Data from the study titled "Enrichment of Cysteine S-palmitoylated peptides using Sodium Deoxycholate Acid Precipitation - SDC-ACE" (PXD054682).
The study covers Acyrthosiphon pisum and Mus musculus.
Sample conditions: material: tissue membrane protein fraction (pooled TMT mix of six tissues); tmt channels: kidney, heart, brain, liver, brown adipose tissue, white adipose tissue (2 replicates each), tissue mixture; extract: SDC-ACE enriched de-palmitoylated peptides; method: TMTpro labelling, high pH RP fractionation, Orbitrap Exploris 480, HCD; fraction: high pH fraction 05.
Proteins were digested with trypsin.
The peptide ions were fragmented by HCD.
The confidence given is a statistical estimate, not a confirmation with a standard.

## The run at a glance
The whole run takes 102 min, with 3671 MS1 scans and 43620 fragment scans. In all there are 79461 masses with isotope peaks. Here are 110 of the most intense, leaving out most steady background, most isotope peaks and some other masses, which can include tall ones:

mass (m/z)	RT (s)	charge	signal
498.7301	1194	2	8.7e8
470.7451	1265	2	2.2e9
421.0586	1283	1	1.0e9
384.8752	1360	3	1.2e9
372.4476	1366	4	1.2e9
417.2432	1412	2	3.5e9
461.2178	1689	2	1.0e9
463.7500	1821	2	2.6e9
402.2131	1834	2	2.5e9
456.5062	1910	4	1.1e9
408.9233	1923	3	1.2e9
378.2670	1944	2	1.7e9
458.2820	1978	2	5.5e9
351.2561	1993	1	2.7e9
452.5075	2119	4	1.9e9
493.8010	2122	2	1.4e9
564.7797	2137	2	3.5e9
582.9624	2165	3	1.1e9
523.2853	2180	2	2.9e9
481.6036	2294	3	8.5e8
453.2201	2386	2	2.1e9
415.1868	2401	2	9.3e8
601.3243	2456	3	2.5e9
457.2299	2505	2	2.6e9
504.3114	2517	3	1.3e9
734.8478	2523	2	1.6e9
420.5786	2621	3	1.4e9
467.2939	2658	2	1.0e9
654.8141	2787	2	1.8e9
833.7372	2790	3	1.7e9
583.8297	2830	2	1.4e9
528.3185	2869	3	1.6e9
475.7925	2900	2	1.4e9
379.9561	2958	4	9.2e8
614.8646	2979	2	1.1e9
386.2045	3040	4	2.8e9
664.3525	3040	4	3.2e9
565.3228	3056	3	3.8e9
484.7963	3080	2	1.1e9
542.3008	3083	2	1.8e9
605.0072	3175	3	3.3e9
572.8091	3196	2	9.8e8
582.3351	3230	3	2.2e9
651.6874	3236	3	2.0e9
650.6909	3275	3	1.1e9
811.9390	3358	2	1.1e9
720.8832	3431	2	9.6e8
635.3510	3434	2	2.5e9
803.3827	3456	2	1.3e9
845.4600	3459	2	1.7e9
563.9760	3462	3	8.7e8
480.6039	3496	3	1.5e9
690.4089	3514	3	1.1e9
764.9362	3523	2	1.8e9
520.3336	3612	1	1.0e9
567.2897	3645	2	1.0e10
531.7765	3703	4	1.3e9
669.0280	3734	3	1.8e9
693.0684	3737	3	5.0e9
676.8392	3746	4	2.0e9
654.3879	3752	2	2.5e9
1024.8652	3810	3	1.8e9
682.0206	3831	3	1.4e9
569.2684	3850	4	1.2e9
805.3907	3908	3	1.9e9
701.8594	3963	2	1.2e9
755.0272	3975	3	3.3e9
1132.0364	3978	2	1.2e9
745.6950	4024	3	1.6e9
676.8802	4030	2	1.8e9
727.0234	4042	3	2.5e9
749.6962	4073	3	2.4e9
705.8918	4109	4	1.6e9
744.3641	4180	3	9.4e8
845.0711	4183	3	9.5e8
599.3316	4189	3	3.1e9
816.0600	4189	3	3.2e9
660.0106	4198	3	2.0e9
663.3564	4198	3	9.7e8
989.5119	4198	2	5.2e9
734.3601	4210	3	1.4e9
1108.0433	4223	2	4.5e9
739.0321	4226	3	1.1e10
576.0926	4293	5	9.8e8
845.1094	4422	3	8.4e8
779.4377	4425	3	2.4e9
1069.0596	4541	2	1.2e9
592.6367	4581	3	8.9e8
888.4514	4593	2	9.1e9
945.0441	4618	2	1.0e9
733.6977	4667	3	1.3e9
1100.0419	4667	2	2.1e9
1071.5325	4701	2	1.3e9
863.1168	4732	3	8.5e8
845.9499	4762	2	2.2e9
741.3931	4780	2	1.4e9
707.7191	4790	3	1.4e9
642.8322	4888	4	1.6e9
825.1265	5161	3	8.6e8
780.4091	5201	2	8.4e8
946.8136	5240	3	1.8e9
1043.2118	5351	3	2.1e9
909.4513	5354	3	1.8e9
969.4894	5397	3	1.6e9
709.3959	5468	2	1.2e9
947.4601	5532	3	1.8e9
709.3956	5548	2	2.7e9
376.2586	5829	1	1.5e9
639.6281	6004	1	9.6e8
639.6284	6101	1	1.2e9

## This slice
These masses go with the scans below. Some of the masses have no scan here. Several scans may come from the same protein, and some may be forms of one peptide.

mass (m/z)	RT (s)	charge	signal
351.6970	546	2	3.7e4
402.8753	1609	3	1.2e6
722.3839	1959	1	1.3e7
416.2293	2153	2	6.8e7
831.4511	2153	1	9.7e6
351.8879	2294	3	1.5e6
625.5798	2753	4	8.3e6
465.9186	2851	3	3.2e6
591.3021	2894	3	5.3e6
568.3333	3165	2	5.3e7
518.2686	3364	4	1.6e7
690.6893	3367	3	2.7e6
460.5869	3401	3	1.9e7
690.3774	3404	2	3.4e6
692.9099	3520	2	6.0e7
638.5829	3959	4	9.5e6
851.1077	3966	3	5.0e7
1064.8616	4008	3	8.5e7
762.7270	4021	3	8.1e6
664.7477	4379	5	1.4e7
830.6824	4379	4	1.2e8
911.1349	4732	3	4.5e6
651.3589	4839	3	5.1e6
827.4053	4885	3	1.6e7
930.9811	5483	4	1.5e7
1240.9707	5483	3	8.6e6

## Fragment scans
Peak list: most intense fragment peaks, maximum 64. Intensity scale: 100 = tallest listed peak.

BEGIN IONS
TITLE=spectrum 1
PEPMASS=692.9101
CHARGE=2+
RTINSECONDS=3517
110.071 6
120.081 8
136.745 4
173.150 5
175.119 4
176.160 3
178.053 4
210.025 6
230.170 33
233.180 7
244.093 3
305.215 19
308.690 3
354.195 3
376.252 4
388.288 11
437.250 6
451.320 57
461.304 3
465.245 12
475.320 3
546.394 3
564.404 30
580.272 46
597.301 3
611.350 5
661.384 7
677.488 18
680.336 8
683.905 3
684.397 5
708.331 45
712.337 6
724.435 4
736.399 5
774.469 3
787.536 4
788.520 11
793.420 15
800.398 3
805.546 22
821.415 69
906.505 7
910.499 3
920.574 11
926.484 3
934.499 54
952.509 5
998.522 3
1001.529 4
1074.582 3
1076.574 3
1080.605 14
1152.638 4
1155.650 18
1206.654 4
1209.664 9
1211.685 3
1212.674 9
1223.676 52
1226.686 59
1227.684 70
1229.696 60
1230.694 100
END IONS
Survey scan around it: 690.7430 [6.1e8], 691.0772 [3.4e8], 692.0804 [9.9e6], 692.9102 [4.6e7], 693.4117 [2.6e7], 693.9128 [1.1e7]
Identified fragments:
451.320  y1 +K[TMTpro]
611.350  y2 +C[Carbamidomethyl]
724.435  y3 +I
910.499  y5 +AD
376.252  b1 +[TMTpro]-A
475.320  b2 +V
661.384  b4 +AD
774.469  b5 +I
934.499  b6 +C[Carbamidomethyl]
906.505  a6
683.905  prec-H2O 2+
684.397  prec-NH3 2+
305.215  whole tag
Call: [TMTpro]-AVADIC[Carbamidomethyl]K[TMTpro]
Certainty: more likely than not, 80%
Alternative assignments: [TMTpro]-VGEALC[Carbamidomethyl]K[TMTpro] (less likely, 5%)
Another sequence also explains some of the peaks.
Source protein: Fermitin family homolog 1 (Fermt1, P59113) (or a close relative), if the peptide is right

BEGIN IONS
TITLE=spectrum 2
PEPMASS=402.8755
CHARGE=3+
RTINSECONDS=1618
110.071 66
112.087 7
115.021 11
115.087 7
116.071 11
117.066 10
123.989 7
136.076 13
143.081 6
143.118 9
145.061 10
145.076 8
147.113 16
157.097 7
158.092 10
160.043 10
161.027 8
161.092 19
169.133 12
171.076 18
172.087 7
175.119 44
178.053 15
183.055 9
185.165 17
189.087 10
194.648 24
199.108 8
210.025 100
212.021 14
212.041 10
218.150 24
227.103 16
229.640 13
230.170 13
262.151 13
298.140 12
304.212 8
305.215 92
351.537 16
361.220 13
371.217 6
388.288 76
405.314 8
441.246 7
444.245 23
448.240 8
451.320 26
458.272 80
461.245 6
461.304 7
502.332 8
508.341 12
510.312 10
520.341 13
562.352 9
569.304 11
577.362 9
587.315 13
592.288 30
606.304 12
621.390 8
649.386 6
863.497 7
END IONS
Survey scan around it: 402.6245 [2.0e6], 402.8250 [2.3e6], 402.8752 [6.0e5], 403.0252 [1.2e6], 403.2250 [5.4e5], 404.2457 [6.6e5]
Identified fragments: -
Call: none found

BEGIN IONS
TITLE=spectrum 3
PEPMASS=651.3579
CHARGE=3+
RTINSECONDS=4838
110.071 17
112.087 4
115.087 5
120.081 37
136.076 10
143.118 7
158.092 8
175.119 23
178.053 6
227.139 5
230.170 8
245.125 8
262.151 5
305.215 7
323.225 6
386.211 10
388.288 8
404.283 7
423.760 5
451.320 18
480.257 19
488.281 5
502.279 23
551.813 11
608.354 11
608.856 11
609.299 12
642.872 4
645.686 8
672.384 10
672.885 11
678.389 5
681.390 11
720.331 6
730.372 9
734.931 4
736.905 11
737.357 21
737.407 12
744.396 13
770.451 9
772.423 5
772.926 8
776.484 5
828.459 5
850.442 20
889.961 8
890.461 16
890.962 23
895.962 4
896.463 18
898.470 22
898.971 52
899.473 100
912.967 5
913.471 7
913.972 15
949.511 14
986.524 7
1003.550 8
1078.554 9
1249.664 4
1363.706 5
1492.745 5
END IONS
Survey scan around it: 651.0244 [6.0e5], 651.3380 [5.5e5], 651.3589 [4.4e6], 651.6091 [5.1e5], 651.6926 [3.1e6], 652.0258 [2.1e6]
Identified fragments:
175.119  y1 +R
262.151  y2 +S
480.257  y4 +AF
609.299  y5 +E
737.357  y6 +Q
850.442  y7 +L
949.511  y8 +V
1078.554  y9 +E
1003.550  b6
502.279  b6 2+
551.813  b7 2+ +V
608.354  b8 2+ +L
672.384  b9 2+ +Q
736.905  b10 2+ +E
772.423  b11 2+ +A
158.092  y1-NH3
245.125  y2-NH3
720.331  y6-NH3
744.396  b4-NH3
986.524  b6-NH3
645.686  prec-NH3 3+
112.087  immonium R-NH3
120.081  immonium F
305.215  whole tag
608.856  b8 2+ isotope
672.885  b9 2+ isotope
737.407  b10 2+ isotope
772.926  b11 2+ isotope
Call: [TMTpro]-RENGLEVLQEAFSR
Certainty: almost certain, 99%
Source protein: DnaJ heat shock protein family (Hsp40) member C13 (Dnajc13, D4AFX7)

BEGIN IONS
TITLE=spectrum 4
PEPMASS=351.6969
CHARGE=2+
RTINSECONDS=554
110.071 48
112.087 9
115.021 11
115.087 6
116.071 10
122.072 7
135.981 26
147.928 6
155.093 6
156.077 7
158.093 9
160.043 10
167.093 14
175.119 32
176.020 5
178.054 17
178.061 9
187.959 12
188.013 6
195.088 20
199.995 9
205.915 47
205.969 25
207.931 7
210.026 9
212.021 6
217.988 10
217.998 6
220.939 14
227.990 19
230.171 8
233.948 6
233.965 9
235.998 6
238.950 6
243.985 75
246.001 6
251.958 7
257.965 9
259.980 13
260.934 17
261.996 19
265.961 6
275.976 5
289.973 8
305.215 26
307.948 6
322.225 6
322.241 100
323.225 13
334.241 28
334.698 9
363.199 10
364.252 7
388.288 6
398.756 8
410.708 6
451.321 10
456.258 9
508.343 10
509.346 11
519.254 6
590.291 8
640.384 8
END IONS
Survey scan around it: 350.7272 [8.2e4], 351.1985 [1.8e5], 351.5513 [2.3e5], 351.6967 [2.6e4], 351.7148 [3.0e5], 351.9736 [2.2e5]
Identified fragments: -
Call: no reliable match

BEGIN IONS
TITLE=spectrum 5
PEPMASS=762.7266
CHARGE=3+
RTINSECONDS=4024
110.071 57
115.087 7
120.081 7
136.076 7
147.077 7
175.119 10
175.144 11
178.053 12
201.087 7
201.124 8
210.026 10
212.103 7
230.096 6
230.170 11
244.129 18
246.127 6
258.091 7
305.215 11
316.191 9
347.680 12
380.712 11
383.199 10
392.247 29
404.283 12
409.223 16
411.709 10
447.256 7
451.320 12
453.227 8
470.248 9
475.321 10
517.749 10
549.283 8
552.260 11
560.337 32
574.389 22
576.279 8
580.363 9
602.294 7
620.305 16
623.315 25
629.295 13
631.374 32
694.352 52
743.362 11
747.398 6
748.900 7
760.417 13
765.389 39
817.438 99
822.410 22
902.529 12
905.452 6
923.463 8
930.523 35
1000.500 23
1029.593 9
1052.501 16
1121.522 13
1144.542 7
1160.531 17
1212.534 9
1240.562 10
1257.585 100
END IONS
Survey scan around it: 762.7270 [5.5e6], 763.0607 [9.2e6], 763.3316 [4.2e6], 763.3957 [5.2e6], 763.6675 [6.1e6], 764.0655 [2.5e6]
Identified fragments:
175.119  y1 +R
470.248  y4 +AHS
743.362  y6 +C[Carbamidomethyl]I
1000.500  y9 +GSL
1160.531  y10 +C[Carbamidomethyl]
1257.585  y11 +P
629.295  y11 2+
392.247  b1 +[TMTpro]-S
560.337  b3 +PA
631.374  b4 +A
760.417  b5 +E
817.438  b6 +G
930.523  b7 +L
1029.593  b8 +V
1240.562  y11-NH3
902.529  a7
201.087  int AE
201.124  int SL
230.096  int PC[Carbamidomethyl]-CO
258.091  int PC[Carbamidomethyl]
409.223  int IAHS
110.071  immonium H
305.215  whole tag
Call: [TMTpro]-SPAAEGLVPC[Carbamidomethyl]GSLC[Carbamidomethyl]IAHSR
Certainty: almost certain, 99%
Source protein: Triple functional domain protein (Trio, Q0KL02)

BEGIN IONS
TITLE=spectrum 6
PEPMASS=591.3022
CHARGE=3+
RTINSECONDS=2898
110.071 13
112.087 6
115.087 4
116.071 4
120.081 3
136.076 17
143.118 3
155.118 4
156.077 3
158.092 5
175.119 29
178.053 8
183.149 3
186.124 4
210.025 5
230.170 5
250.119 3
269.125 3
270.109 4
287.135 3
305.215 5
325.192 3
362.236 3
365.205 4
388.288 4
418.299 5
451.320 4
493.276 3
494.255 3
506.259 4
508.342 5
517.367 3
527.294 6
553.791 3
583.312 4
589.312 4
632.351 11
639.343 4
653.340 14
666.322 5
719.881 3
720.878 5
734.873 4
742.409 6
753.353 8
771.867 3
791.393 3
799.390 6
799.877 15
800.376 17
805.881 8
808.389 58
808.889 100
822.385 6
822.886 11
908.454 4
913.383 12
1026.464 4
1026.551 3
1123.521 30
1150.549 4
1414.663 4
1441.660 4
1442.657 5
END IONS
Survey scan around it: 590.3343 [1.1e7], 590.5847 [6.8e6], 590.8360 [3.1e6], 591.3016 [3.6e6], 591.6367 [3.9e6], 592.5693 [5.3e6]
Identified fragments:
175.119  y1 +R
666.322  y5
753.353  y6 +S
913.383  y7 +C[Carbamidomethyl]
1026.464  y8 +L
1123.521  y9 +P
362.236  b1 +[TMTpro]-G
493.276  b2 +M
325.192  b3 2+ +R
553.791  b7 2+
589.312  b8 2+ +A
653.340  b9 2+ +Q
734.873  b10 2+ +Y
799.390  b11 2+ +E
158.092  y1-NH3
287.135  y2-NH3
632.351  b3-NH3
365.205  b4-NH3 2+
112.087  immonium R-NH3
136.076  immonium Y
305.215  whole tag
Call: [TMTpro]-GMRPLC[Carbamidomethyl]SAQYER
Certainty: almost certain, 99%
Source protein: Palmitoyl thioesterase CPT1C (Cpt1c, Q8BGD5)

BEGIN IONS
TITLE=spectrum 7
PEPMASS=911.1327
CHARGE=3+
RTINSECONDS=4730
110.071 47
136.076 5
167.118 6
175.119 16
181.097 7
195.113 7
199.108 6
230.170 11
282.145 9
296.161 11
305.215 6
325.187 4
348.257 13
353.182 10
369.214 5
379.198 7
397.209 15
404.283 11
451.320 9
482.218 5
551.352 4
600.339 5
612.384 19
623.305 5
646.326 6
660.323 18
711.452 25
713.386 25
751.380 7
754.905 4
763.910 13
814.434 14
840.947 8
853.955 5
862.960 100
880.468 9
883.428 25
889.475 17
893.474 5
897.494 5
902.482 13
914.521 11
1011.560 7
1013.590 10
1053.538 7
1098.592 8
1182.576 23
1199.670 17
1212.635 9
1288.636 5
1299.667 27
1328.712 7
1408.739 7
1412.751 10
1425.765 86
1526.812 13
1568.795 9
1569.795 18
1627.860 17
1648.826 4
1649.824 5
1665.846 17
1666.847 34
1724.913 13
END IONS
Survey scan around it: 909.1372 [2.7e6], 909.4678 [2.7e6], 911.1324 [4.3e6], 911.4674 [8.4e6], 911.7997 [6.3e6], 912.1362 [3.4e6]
Identified fragments:
175.119  y1 +R
612.384  y5
711.452  y6 +V
1011.560  y9 +GQD
1098.592  y10 +S
1212.635  y11 +N
1299.667  y12 +S
1412.751  y13 +L
404.283  b1 +[TMTpro]-V
551.352  b2 +F
883.428  b5 +GC[Carbamidomethyl]D
1053.538  b7 +LG
1182.576  b8 +E
660.323  b9 2+ +H
751.380  b11-H2O 2+
325.187  int VPQ
110.071  immonium H
305.215  whole tag
Call: [TMTpro]-VFGC[Carbamidomethyl]DLGEHLSNSGQDVPQVLR
Certainty: almost certain, 99%
Source protein: Rho GTPase-activating protein 33 (Arhgap33, Q80YF9)

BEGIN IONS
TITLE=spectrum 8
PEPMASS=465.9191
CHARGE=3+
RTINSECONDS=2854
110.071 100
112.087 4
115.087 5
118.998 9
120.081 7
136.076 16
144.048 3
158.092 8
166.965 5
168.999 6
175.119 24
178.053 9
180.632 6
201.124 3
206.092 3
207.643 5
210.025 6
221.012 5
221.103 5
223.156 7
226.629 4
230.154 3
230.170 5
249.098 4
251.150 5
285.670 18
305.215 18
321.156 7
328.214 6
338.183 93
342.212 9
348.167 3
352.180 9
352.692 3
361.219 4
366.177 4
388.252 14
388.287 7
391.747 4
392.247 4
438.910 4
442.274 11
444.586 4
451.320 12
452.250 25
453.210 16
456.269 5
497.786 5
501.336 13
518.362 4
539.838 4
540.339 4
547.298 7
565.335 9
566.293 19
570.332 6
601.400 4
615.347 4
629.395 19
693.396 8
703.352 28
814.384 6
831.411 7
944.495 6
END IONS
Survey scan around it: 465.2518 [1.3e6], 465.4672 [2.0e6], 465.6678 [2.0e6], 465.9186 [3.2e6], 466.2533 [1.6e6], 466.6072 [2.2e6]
Identified fragments:
175.119  y1 +R
338.183  y2 +Y
453.210  y3 +D
566.293  y4 +I
703.352  y5 +H
352.180  y5 2+
831.411  y6 +Q
944.495  y7 +L
452.250  b1 +[TMTpro]-M[Oxidation]
565.335  b2 +L
693.396  b3 +Q
158.092  y1-NH3
321.156  y2-NH3
814.384  y6-NH3
501.336  b2-CH4SO
629.395  b3-CH4SO
444.586  prec-CH4SO 3+
223.156  int HI-CO
251.150  int HI
366.177  int HID
110.071  immonium H
112.087  immonium R-NH3
136.076  immonium Y
305.215  whole tag
Call: [TMTpro]-M[Oxidation]LQHIDYR
Certainty: almost certain, 99%
Source protein: Small nuclear ribonucleoprotein-associated protein B (Snrpb, P27048) (or a close relative)

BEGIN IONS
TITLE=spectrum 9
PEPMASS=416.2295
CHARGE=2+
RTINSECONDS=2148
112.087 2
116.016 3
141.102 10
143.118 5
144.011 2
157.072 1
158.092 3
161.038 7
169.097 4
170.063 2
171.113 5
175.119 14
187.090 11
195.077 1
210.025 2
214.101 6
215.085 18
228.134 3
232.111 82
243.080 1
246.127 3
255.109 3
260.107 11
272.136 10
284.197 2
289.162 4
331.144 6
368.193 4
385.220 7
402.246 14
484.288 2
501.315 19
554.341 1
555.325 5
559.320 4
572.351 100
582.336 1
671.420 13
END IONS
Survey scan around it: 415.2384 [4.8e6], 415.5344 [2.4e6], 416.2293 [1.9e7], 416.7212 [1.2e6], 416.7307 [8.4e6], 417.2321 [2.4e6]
Identified fragments:
175.119  y1 +R
289.162  y2 +N
402.246  y3 +L
501.315  y4 +V
572.351  y5 +A
671.420  y6 +V
260.107  b2 +C[Carbamidomethyl]V
331.144  b3 +A
158.092  y1-NH3
272.136  y2-NH3
385.220  y3-NH3
484.288  y4-NH3
555.325  y5-NH3
232.111  a2
143.118  int VA-CO
171.113  int VA
228.134  int LN
284.197  int AVL
112.087  immonium R-NH3
Call: C[Carbamidomethyl]VAVLNR
Certainty: almost certain, 99%
Source protein: DnaJ heat shock protein family (Hsp40) member C13 (Dnajc13, D4AFX7)

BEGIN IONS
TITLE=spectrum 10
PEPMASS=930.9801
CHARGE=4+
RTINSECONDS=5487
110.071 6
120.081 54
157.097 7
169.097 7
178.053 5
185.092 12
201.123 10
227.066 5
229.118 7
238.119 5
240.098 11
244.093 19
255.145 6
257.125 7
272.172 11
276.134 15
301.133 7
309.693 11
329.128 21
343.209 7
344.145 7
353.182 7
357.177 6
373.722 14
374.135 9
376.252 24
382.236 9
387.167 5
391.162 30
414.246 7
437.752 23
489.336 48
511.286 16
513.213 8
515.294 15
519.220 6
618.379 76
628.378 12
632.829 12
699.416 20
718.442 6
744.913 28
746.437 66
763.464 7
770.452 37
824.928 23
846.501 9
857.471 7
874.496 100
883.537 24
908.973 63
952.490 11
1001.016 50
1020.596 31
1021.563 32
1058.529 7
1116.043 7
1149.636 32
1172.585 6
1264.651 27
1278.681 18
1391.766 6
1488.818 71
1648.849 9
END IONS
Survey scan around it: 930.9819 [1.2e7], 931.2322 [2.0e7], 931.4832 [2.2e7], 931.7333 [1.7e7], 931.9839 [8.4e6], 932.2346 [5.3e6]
Identified fragments:
272.172  y2 +PR
343.209  y3 +A
414.246  y4 +A
515.294  y5 +T
628.378  y6 +L
699.416  y7 +A
770.452  y8 +A
883.537  y9 +L
1020.596  y10 +H
1278.681  y12 +EE
1391.766  y13 +L
1488.818  y14 +P
744.913  y14 2+
1648.849  y15 +C[Carbamidomethyl]
824.928  y15 2+
908.973  y17 2+ +PA
952.490  y18 2+ +S
1001.016  y19 2+ +P
1058.529  y20 2+ +D
1116.043  y21 2+ +D
1172.585  y22 2+ +L
376.252  b1 +[TMTpro]-A
489.336  b2 +L
618.379  b3 +E
746.437  b4 +Q
874.496  b5 +Q
1021.563  b6 +F
1264.651  b8 +QD
255.145  y2-NH3
857.471  b5-NH3
718.442  a4
846.501  a5
157.097  int PS-CO
169.097  int PA
185.092  int PS
201.123  int DI-CO
229.118  int DI
244.093  int QD
257.125  int QQ
276.134  int QF
329.128  int PAC[Carbamidomethyl]
344.145  int LDD
353.182  int PSPA
357.177  int QDI
391.162  int FQD
513.213  int PSPAC[Carbamidomethyl]
519.220  int QFQD
110.071  immonium H
120.081  immonium F
Call: [TMTpro]-ALEQQFQDILDDPSPAC[Carbamidomethyl]PLEEHLAALTAAPR
Certainty: almost certain, 99%
Source protein: Palmitoyl thioesterase CPT1C (Cpt1c, Q8BGD5)

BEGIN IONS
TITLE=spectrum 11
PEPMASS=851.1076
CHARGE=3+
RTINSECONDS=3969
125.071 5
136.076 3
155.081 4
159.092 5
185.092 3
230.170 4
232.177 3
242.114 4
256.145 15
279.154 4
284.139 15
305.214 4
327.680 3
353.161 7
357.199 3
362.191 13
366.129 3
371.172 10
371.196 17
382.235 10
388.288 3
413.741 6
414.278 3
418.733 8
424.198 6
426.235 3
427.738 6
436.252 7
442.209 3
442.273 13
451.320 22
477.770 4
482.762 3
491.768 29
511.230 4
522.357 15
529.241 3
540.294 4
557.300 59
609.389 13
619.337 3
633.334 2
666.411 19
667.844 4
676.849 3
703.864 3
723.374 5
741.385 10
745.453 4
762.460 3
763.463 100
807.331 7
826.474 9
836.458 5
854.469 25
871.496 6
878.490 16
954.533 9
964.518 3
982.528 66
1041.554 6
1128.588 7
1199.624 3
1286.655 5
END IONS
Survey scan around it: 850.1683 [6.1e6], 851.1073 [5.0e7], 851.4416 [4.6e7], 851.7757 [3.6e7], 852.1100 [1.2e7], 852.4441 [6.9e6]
Identified fragments:
451.320  y1 +K[TMTpro]
522.357  y2 +A
609.389  y3 +S
666.411  y4 +G
763.463  y5 +P
382.235  y5 2+
878.490  y6 +D
1041.554  y7 +Y
1128.588  y8 +S
1199.624  y9 +A
1286.655  y10 +S
442.273  b1 +[TMTpro]-H
557.300  b2 +D
279.154  b2 2+
327.680  b3 2+ +P
741.385  b4 +S
371.196  b4 2+
854.469  b5 +L
427.738  b5 2+
982.528  b6 +Q
491.768  b6 2+
540.294  b7 2+ +P
633.334  b8 2+ +W
676.849  b9 2+ +S
745.453  y5-H2O
723.374  b4-H2O
362.191  b4-H2O 2+
836.458  b5-H2O
418.733  b5-H2O 2+
964.518  b6-H2O
482.762  b6-H2O 2+
667.844  b9-H2O 2+
414.278  a1
826.474  a5
954.533  a6
155.081  int PG
185.092  int PS
242.114  int PGS
256.145  int PW-CO
284.139  int PW
353.161  int PWS-H2O
366.129  int SYD
371.172  int PWS
426.235  int PSLQ
442.209  int PWSA
529.241  int PWSAS
136.076  immonium Y
159.092  immonium W
305.214  whole tag
Call: [TMTpro]-HDPSLQPWSASYDPGSAK[TMTpro]
Certainty: almost certain, 99%
Source protein: Carbonic anhydrase 3 (Ca3, P16015)

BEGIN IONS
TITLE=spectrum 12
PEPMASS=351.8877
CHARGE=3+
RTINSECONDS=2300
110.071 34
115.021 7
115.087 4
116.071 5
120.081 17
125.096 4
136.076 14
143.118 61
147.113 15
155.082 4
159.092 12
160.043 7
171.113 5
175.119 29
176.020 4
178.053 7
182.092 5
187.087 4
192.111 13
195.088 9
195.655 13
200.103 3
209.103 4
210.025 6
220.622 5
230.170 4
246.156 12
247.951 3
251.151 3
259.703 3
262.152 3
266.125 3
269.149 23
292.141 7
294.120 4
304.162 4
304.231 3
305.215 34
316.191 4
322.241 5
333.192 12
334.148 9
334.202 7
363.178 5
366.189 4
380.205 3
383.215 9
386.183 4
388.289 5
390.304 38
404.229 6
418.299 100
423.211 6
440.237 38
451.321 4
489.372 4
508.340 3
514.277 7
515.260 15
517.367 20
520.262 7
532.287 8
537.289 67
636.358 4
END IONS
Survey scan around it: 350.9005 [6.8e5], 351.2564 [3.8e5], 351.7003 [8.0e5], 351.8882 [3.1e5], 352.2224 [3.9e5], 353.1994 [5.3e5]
Identified fragments:
175.119  y1 +R
246.156  y2 +A
383.215  y3 +H
192.111  y3 2+
440.237  y4 +G
220.622  y4 2+
537.289  y5 +P
269.149  y5 2+
636.358  y6 +V
418.299  b1 +[TMTpro]-I
517.367  b2 +V
366.189  y3-NH3
423.211  y4-NH3
520.262  y5-NH3
390.304  a1
489.372  a2
155.082  int PG
195.088  int GH
209.103  int HA
266.125  int GHA
292.141  int PGH
363.178  int PGHA
110.071  immonium H
305.215  whole tag
Call: [TMTpro]-IVPGHAR
Certainty: almost certain, 99%
Source protein: Semaphorin-4C (Sema4c, Q64151)

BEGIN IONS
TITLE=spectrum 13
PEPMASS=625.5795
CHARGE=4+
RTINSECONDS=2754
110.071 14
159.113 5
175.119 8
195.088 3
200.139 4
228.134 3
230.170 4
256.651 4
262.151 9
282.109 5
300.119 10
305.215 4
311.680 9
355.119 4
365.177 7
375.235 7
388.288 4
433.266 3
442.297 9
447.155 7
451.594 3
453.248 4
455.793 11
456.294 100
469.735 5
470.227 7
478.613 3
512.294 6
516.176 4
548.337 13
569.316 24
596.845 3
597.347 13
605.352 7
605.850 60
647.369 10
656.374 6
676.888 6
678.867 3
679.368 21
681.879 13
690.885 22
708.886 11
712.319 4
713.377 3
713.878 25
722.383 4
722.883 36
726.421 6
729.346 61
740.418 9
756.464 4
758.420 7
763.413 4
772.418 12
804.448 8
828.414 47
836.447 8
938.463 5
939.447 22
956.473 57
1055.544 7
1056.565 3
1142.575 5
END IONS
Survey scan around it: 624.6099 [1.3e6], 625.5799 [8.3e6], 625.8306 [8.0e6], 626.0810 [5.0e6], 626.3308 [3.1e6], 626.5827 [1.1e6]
Identified fragments:
175.119  y1 +R
262.151  y2 +S
375.235  y3 +I
512.294  y4 +H
256.651  y4 2+
569.316  y5 +G
729.346  y6 +C[Carbamidomethyl]
365.177  y6 2+
828.414  y7 +V
956.473  y8 +Q
1055.544  y9 +V
1142.575  y10 +S
456.294  b3 2+ +[TMTpro]-SSK[TMTpro]
548.337  b5 2+ +PS
605.850  b6 2+ +D
679.368  b7 2+ +M[Oxidation]
722.883  b8 2+ +S
772.418  b9 2+ +V
836.447  b10 2+ +Q
712.319  y6-NH3
938.463  y8-H2O
939.447  y8-NH3
469.735  y8-H2O 2+
470.227  y8-NH3 2+
596.845  b6-H2O 2+
713.878  b8-H2O 2+
763.413  b9-H2O 2+
195.088  int GH
200.139  int VQ-CO
228.134  int VQ
282.109  int PSD-H2O
300.119  int PSD
355.119  int C[Carbamidomethyl]GH
447.155  int PSDM[Oxidation]
110.071  immonium H
305.215  whole tag
Call: [TMTpro]-SSK[TMTpro]PSDM[Oxidation]SVQVC[Carbamidomethyl]GHISR
Certainty: almost certain, 99%
Source protein: DnaJ heat shock protein family (Hsp40) member C13 (Dnajc13, D4AFX7)

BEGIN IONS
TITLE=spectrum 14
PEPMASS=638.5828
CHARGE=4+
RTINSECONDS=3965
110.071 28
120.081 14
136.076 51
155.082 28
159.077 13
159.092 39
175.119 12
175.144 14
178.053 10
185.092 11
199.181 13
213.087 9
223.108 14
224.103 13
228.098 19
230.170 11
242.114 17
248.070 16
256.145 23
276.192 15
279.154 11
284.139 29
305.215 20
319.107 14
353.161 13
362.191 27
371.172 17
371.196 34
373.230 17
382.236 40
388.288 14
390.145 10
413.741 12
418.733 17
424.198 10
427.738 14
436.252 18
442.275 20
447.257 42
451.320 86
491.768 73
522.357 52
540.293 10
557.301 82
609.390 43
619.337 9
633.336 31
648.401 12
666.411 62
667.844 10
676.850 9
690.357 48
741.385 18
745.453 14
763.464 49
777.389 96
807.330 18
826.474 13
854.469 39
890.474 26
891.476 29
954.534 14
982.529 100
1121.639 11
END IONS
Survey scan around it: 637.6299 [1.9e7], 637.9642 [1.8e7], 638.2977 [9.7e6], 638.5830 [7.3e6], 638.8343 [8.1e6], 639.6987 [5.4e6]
The same neutral mass as scan 11, at another charge and at about the same time. The peaks in common include that scan's b8 2+, b9 2+, y1, y2, y3, y4, y5 and y5 2+.
Identified fragments:
451.320  y1 +K[TMTpro]
522.357  y2 +A
609.390  y3 +S
666.411  y4 +G
763.464  y5 +P
382.236  y5 2+
442.275  b1 +[TMTpro]-H
557.301  b2 +D
279.154  b2 2+
741.385  b4 +PS
371.196  b4 2+
854.469  b5 +L
427.738  b5 2+
982.529  b6 +Q
491.768  b6 2+
540.293  b7 2+ +P
633.336  b8 2+ +W
676.850  b9 2+ +S
648.401  y4-H2O
745.453  y5-H2O
373.230  y5-H2O 2+
362.191  b4-H2O 2+
418.733  b5-H2O 2+
667.844  b9-H2O 2+
826.474  a5
954.534  a6
155.082  int PG
159.077  int SA
185.092  int PS
213.087  int DP
224.103  int PGS-H2O
242.114  int PGS
256.145  int PW-CO
284.139  int PW
353.161  int PWS-H2O
371.172  int PWS
110.071  immonium H
136.076  immonium Y
159.092  immonium W
305.215  whole tag
Call: [TMTpro]-HDPSLQPWSASYDPGSAK[TMTpro]
Certainty: almost certain, 99%
Source protein: Carbonic anhydrase 3 (Ca3, P16015)

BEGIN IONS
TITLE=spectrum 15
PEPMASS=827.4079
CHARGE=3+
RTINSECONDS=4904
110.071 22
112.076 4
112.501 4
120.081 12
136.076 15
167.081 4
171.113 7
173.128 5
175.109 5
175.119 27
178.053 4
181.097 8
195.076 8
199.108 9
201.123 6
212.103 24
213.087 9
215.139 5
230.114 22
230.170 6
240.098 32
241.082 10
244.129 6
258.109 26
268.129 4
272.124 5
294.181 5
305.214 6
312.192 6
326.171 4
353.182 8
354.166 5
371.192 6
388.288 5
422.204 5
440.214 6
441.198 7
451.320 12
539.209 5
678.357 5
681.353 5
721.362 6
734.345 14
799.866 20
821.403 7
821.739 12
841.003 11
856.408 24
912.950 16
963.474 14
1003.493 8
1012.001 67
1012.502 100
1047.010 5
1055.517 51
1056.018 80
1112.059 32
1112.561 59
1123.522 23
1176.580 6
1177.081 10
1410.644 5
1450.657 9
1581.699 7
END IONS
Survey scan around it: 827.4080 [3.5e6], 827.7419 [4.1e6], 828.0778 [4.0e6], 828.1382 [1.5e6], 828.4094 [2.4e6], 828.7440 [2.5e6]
Identified fragments:
175.119  y1 +R
1123.522  y9
734.345  y12 2+ +GMR
799.866  y13 2+ +M
856.408  y14 2+ +L
912.950  y15 2+ +L
963.474  y16 2+ +T
1012.001  y17 2+ +P
1055.517  y18 2+ +S
1112.059  y19 2+ +I
1176.580  y20 2+ +E
258.109  b2 +QE
371.192  b3 +I
1450.657  y12-NH3
1581.699  y13-NH3
1003.493  y17-NH3 2+
1047.010  y18-NH3 2+
240.098  b2-H2O
241.082  b2-NH3
353.182  b3-H2O
354.166  b3-NH3
440.214  b4-H2O
441.198  b4-NH3
230.114  a2
821.403  prec-H2O 3+
821.739  prec-NH3 3+
171.113  int PT-CO
173.128  int IS-CO
181.097  int PT-H2O
199.108  int PT
201.123  int IS
215.139  int TL
294.181  int PTL-H2O
312.192  int PTL
136.076  immonium Y
1012.502  y17 2+ isotope
1056.018  y18 2+ isotope
1112.561  y19 2+ isotope
1177.081  y20 2+ isotope
Call: QEISPTLLMGMRPLC[Carbamidomethyl]SAQYER
Certainty: almost certain, 99%
Source protein: Palmitoyl thioesterase CPT1C (Cpt1c, Q8BGD5)

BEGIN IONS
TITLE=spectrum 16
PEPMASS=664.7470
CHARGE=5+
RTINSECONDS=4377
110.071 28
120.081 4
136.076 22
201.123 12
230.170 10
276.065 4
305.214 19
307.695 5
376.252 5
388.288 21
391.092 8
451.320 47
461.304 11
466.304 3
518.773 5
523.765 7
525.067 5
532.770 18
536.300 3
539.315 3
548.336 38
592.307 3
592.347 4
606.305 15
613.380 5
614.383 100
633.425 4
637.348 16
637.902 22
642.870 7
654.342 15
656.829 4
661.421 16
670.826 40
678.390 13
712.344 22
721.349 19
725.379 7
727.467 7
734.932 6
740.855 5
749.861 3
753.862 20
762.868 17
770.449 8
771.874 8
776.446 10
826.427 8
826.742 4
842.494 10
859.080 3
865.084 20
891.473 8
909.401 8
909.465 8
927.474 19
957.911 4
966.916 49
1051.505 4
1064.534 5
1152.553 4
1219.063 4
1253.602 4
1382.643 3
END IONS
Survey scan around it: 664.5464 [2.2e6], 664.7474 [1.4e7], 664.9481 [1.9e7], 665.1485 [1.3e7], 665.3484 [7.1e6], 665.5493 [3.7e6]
Identified fragments:
451.320  y1 +K[TMTpro]
614.383  y2 +Y
307.695  y2 2+
727.467  y3 +I
842.494  y4 +D
637.902  y5 2+ +K[TMTpro]
376.252  b1 +[TMTpro]-A
539.315  b2 +Y
654.342  b3 +D
725.379  b4 +A
826.427  b5 +T
927.474  b6 +T
1064.534  b7 +H
532.770  b7 2+
606.305  b8 2+ +F
670.826  b9 2+ +E
721.349  b10 2+ +T
771.874  b11 2+ +T
909.401  b13 2+ +C[Carbamidomethyl]D
966.916  b14 2+ +D
826.742  b16 3+ +IK[TMTpro]
865.084  b17 3+ +D
909.465  b6-H2O
523.765  b7-H2O 2+
712.344  b10-H2O 2+
762.868  b11-H2O 2+
957.911  b14-H2O 2+
276.065  int C[Carbamidomethyl]D
391.092  int C[Carbamidomethyl]DD
548.336  int K[TMTpro]D
661.421  int DIK[TMTpro]
776.446  int DDIK[TMTpro]
110.071  immonium H
120.081  immonium F
136.076  immonium Y
305.214  whole tag
Call: [TMTpro]-AYDATTHFETTC[Carbamidomethyl]DDIK[TMTpro]DIYK[TMTpro]
Certainty: almost certain, 99%
Source protein: Rab GDP dissociation inhibitor beta (Gdi2, Q61598)

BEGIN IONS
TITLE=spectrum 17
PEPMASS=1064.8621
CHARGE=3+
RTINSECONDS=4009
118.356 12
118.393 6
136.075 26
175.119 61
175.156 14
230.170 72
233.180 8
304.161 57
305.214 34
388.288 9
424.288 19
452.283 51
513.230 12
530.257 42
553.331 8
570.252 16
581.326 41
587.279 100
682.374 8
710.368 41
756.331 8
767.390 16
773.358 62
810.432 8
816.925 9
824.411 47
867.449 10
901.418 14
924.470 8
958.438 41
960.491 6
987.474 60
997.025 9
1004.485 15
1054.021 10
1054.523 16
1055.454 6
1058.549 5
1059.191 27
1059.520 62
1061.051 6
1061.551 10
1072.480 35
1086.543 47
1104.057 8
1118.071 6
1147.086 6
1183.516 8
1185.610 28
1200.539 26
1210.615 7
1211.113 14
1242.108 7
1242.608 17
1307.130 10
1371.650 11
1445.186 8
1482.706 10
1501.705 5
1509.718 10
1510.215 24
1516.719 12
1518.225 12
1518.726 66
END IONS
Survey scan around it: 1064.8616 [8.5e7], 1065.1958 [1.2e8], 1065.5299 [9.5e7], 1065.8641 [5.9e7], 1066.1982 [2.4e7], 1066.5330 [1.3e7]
Identified fragments:
175.119  y1 +R
304.161  y2 +E
530.257  y4 +PE
587.279  y5 +G
773.358  y6 +W
901.418  y7 +Q
958.438  y8 +G
1072.480  y9 +N
1200.539  y10 +Q
816.925  y11 2+ +K[TMTpro]
867.449  y12 2+ +T
924.470  y13 2+ +N
1004.485  y14 2+ +C[Carbamidomethyl]
1054.021  y15 2+ +V
1242.108  y19 2+
452.283  b1 +[TMTpro]-F
581.326  b2 +E
710.368  b3 +E
767.390  b4 +G
824.411  b5 +G
987.474  b6 +Y
1086.543  b7 +V
1185.610  b8 +V
997.025  b12 2+
1061.051  b13 2+ +Q
1118.071  b14 2+ +N
1210.615  b16 2+ +GQ
1509.718  b21 2+
513.230  y4-NH3
570.252  y5-NH3
756.331  y6-NH3
1055.454  y9-NH3
1183.516  y10-NH3
424.288  a1
553.331  a2
682.374  a3
1058.549  a7
1059.191  prec-NH3 3+
136.075  immonium Y
305.214  whole tag
1054.523  y15 2+ isotope
1059.520  prec-NH3 3+ isotope
1061.551  b13 2+ isotope
1211.113  b16 2+ isotope
1242.608  y19 2+ isotope
1510.215  b21 2+ isotope
Call: [TMTpro]-FEEGGYVVC[Carbamidomethyl]NTK[TMTpro]QNGQWGPEER
Certainty: almost certain, 99%
Source protein: Galectin-9 (Lgals9, O08573)

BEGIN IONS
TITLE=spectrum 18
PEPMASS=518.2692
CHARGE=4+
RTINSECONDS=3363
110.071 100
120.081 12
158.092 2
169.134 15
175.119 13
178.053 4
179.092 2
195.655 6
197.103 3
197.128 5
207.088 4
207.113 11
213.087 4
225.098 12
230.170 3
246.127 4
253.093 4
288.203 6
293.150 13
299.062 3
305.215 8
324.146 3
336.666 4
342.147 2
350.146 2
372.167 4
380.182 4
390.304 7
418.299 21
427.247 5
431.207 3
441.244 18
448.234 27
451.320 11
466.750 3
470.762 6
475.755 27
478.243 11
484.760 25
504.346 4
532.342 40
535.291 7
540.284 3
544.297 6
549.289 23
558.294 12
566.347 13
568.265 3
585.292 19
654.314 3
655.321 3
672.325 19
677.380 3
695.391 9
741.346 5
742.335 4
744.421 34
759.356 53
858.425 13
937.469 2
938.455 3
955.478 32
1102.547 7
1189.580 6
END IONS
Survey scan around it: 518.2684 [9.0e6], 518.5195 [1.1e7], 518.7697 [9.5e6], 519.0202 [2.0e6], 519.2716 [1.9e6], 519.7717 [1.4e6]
Identified fragments:
175.119  y1 +R
288.203  y2 +L
448.234  y3 +C[Carbamidomethyl]
585.292  y4 +H
293.150  y4 2+
672.325  y5 +S
336.666  y5 2+
759.356  y6 +S
380.182  y6 2+
858.425  y7 +V
955.478  y8 +P
478.243  y8 2+
1102.547  y9 +F
1189.580  y10 +S
418.299  b1 +[TMTpro]-I
532.342  b2 +N
744.421  b4 +PD
441.244  b5 2+ +H
484.760  b6 2+ +S
558.294  b7 2+ +F
158.092  y1-NH3
431.207  y3-NH3
568.265  y4-NH3
654.314  y5-H2O
741.346  y6-H2O
742.335  y6-NH3
937.469  y8-H2O
938.455  y8-NH3
475.755  b6-H2O 2+
549.289  b7-H2O 2+
390.304  a1
504.346  a2
169.134  int PV-CO
197.103  int HS-CO
197.128  int PV
207.088  int HS-H2O
213.087  int PD
225.098  int HS
253.093  int DH
350.146  int PDH
372.167  int HSF
110.071  immonium H
120.081  immonium F
305.215  whole tag
Call: [TMTpro]-INPDHSFPVSSHC[Carbamidomethyl]LR
Certainty: almost certain, 99%
Source protein: MAU2 chromatid cohesion factor homolog (Mau2, Q9D2X5)

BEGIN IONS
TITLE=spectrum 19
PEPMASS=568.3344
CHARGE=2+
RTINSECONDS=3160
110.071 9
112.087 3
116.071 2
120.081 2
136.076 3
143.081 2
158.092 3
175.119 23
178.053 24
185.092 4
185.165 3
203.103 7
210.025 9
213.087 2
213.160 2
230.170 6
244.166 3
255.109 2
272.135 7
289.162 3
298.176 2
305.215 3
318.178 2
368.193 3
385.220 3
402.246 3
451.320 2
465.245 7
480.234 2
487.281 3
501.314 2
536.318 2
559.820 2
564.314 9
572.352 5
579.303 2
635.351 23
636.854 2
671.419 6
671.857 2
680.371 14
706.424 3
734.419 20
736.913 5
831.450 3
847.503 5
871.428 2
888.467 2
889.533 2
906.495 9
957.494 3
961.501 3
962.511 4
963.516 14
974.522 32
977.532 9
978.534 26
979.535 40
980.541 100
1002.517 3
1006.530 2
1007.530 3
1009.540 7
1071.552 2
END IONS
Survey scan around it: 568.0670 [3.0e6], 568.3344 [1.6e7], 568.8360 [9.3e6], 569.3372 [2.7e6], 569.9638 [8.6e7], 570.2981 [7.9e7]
Against scan 9, this peptide measures about 304.21 Da heavier. Shared peaks include that scan's y1, y2, y3, y4, y5 and y6. Shifted by that mass: that scan's b2 to 564.314, b3 to 635.351.
Identified fragments:
175.119  y1 +R
289.162  y2 +N
402.246  y3 +L
501.314  y4 +V
572.352  y5 +A
671.419  y6 +V
465.245  b1 +[TMTpro]-C[Carbamidomethyl]
564.314  b2 +V
635.351  b3 +A
734.419  b4 +V
847.503  b5 +L
158.092  y1-NH3
272.135  y2-NH3
385.220  y3-NH3
536.318  a2
706.424  a4
559.820  prec-NH3 2+
112.087  immonium R-NH3
305.215  whole tag
Call: [TMTpro]-C[Carbamidomethyl]VAVLNR
Certainty: almost certain, 99%
Source protein: DnaJ heat shock protein family (Hsp40) member C13 (Dnajc13, D4AFX7)

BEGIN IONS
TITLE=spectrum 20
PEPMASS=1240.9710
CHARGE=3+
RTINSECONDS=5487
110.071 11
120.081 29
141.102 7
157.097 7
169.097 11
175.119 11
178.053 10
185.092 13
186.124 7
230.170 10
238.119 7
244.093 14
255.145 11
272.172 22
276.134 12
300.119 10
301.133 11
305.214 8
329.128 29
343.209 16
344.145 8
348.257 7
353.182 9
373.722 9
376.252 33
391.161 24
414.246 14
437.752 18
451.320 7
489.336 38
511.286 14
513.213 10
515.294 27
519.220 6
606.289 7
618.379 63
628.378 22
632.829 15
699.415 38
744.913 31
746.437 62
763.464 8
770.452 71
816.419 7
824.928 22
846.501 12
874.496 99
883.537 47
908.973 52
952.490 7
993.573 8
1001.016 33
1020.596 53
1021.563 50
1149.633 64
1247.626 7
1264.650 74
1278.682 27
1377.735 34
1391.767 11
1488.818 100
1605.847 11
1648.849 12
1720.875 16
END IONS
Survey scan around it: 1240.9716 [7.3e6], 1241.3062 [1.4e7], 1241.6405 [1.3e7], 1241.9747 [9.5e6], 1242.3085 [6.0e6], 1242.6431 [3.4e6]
Same neutral mass as scan 10, in a different charge state and at about the same time. Recurring here: scan 10's y13, y14, y14 2+, y15, y15 2+, y17 2+, y18 2+ and y19 2+.
Identified fragments:
175.119  y1 +R
272.172  y2 +P
343.209  y3 +A
414.246  y4 +A
515.294  y5 +T
628.378  y6 +L
699.415  y7 +A
770.452  y8 +A
883.537  y9 +L
1020.596  y10 +H
1278.682  y12 +EE
1391.767  y13 +L
1488.818  y14 +P
744.913  y14 2+
1648.849  y15 +C[Carbamidomethyl]
824.928  y15 2+
908.973  y17 2+ +PA
952.490  y18 2+ +S
1001.016  y19 2+ +P
376.252  b1 +[TMTpro]-A
489.336  b2 +L
618.379  b3 +E
746.437  b4 +Q
874.496  b5 +Q
1021.563  b6 +F
1149.633  b7 +Q
1264.650  b8 +D
1377.735  b9 +I
1605.847  b11 +LD
1720.875  b12 +D
255.145  y2-NH3
816.419  y15-NH3 2+
1247.626  b8-NH3
348.257  a1
846.501  a5
993.573  a6
141.102  int PA-CO
157.097  int PS-CO
169.097  int PA
185.092  int PS
244.093  int QD
276.134  int QF
300.119  int DPS
329.128  int PAC[Carbamidomethyl]
344.145  int LDD
353.182  int PSPA
391.161  int FQD
513.213  int PSPAC[Carbamidomethyl]
519.220  int QFQD
606.289  int PLEEH
110.071  immonium H
120.081  immonium F
305.214  whole tag
Call: [TMTpro]-ALEQQFQDILDDPSPAC[Carbamidomethyl]PLEEHLAALTAAPR
Certainty: almost certain, 99%
Source protein: Palmitoyl thioesterase CPT1C (Cpt1c, Q8BGD5)

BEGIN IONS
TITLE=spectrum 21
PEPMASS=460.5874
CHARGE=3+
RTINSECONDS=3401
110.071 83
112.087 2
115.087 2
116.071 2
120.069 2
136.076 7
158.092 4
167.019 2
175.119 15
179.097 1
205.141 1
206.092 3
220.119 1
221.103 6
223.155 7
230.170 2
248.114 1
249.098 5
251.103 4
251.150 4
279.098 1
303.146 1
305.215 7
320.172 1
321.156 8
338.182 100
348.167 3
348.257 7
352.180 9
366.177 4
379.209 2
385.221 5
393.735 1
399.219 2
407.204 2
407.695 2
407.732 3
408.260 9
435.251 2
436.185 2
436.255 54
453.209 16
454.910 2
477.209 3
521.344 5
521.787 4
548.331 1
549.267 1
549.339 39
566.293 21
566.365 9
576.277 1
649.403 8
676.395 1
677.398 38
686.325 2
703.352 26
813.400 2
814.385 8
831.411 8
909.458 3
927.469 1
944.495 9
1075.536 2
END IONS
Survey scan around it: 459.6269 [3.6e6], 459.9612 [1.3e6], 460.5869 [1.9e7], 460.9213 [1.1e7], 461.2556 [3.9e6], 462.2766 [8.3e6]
Relative to scan 8, the neutral mass is about 16.00 Da lighter. The peaks in common include scan 8's y1, y2, y3, y4, y5, y5 2+, y6 and y7. Shifted by that mass: that scan's b1 to 436.255, b2 to 549.339, b3 to 677.398.
Identified fragments:
175.119  y1 +R
338.182  y2 +Y
453.209  y3 +D
566.293  y4 +I
703.352  y5 +H
352.180  y5 2+
831.411  y6 +Q
944.495  y7 +L
436.255  b1 +[TMTpro]-M
549.339  b2 +L
677.398  b3 +Q
407.732  b4 2+ +H
521.787  b6 2+ +ID
158.092  y1-NH3
320.172  y2-H2O
321.156  y2-NH3
436.185  y3-NH3
549.267  y4-NH3
686.325  y5-NH3
813.400  y6-H2O
814.385  y6-NH3
407.204  y6-H2O 2+
407.695  y6-NH3 2+
927.469  y7-NH3
399.219  b4-NH3 2+
408.260  a1
521.344  a2
649.403  a3
454.910  prec-NH3 3+
223.155  int HI-CO
251.103  int DY-CO
251.150  int HI
279.098  int DY
366.177  int HID
379.209  int LQH
110.071  immonium H
112.087  immonium R-NH3
136.076  immonium Y
305.215  whole tag
Call: [TMTpro]-MLQHIDYR
Certainty: almost certain, 99%
Source protein: Small nuclear ribonucleoprotein-associated protein B (Snrpb, P27048) (or a close relative)

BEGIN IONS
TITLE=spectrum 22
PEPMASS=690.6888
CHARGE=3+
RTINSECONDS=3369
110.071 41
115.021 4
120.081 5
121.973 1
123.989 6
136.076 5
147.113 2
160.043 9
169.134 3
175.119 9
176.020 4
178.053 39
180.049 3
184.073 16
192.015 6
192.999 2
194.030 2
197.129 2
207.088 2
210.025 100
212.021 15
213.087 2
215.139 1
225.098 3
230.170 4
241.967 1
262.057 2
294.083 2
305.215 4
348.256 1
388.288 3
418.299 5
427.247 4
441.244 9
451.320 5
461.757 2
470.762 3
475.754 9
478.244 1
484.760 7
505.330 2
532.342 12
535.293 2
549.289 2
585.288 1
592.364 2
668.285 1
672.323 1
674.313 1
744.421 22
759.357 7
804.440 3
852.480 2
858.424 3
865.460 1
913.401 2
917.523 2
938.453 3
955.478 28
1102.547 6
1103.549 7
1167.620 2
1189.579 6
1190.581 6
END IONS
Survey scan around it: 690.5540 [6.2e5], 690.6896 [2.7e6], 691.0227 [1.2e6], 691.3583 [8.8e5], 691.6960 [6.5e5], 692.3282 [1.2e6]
The same neutral mass as scan 18, in a different charge state and at about the same time. Shared peaks include scan 18's y4, y5, y6, y7, y8, y8 2+, y9 and y10.
Identified fragments:
175.119  y1 +R
585.288  y4 +HC[Carbamidomethyl]L
672.323  y5 +S
759.357  y6 +S
858.424  y7 +V
955.478  y8 +P
478.244  y8 2+
1102.547  y9 +F
1189.579  y10 +S
418.299  b1 +[TMTpro]-I
532.342  b2 +N
744.421  b4 +PD
441.244  b5 2+ +H
484.760  b6 2+ +S
938.453  y8-NH3
475.754  b6-H2O 2+
549.289  b7-H2O 2+
668.285  int PVSSHC[Carbamidomethyl]
110.071  immonium H
120.081  immonium F
305.215  whole tag
1103.549  y9 isotope
1190.581  y10 isotope
Call: [TMTpro]-INPDHSFPVSSHC[Carbamidomethyl]LR
Certainty: almost certain, 99%
Source protein: MAU2 chromatid cohesion factor homolog (Mau2, Q9D2X5)

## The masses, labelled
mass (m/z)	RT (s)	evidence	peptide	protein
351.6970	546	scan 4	unassigned	-
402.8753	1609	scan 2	unassigned	-
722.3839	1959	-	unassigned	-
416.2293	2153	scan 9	C[Carbamidomethyl]VAVLNR	Dnajc13
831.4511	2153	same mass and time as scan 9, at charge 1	C[Carbamidomethyl]VAVLNR	Dnajc13
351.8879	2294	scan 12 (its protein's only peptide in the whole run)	[TMTpro]-IVPGHAR	Sema4c (rests on one peptide)
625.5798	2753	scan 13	[TMTpro]-SSK[TMTpro]PSDM[Oxidation]SVQVC[Carbamidomethyl]GHISR	Dnajc13
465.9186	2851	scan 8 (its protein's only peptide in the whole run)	[TMTpro]-M[Oxidation]LQHIDYR	Snrpb (or a close relative) (rests on one peptide)
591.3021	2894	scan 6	[TMTpro]-GMRPLC[Carbamidomethyl]SAQYER	Cpt1c
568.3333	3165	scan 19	[TMTpro]-C[Carbamidomethyl]VAVLNR	Dnajc13
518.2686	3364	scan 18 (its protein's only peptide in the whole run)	[TMTpro]-INPDHSFPVSSHC[Carbamidomethyl]LR	Mau2 (rests on one peptide)
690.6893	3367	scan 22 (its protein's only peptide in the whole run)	[TMTpro]-INPDHSFPVSSHC[Carbamidomethyl]LR	Mau2 (rests on one peptide)
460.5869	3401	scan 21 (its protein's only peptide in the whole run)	[TMTpro]-MLQHIDYR	Snrpb (or a close relative) (rests on one peptide)
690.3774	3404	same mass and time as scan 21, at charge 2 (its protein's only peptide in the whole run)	[TMTpro]-MLQHIDYR	Snrpb (or a close relative) (rests on one peptide)
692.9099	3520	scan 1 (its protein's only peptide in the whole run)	[TMTpro]-AVADIC[Carbamidomethyl]K[TMTpro] (uncertain)	Fermt1 (or a close relative), if the peptide is right (rests on one peptide)
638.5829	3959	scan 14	[TMTpro]-HDPSLQPWSASYDPGSAK[TMTpro]	Ca3
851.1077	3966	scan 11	[TMTpro]-HDPSLQPWSASYDPGSAK[TMTpro]	Ca3
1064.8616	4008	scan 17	[TMTpro]-FEEGGYVVC[Carbamidomethyl]NTK[TMTpro]QNGQWGPEER	Lgals9
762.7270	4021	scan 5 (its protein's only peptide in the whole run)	[TMTpro]-SPAAEGLVPC[Carbamidomethyl]GSLC[Carbamidomethyl]IAHSR	Trio (rests on one peptide)
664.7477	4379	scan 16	[TMTpro]-AYDATTHFETTC[Carbamidomethyl]DDIK[TMTpro]DIYK[TMTpro]	Gdi2
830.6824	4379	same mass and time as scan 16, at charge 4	[TMTpro]-AYDATTHFETTC[Carbamidomethyl]DDIK[TMTpro]DIYK[TMTpro]	Gdi2
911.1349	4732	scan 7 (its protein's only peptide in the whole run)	[TMTpro]-VFGC[Carbamidomethyl]DLGEHLSNSGQDVPQVLR	Arhgap33 (rests on one peptide)
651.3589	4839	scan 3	[TMTpro]-RENGLEVLQEAFSR	Dnajc13
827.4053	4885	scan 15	QEISPTLLMGMRPLC[Carbamidomethyl]SAQYER	Cpt1c
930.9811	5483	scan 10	[TMTpro]-ALEQQFQDILDDPSPAC[Carbamidomethyl]PLEEHLAALTAAPR	Cpt1c
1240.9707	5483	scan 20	[TMTpro]-ALEQQFQDILDDPSPAC[Carbamidomethyl]PLEEHLAALTAAPR	Cpt1c

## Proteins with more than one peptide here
- Scans 3, 9, 13 and 19: 3 peptides of DnaJ heat shock protein family (Hsp40) member C13 (Dnajc13, D4AFX7). These scans cover residues 1447-1484 of its 2248 residues.
- Scans 6, 10, 15 and 20: 3 peptides of Palmitoyl thioesterase CPT1C (Cpt1c, Q8BGD5). These scans cover residues 288-308 and 356-386 of its 798 residues.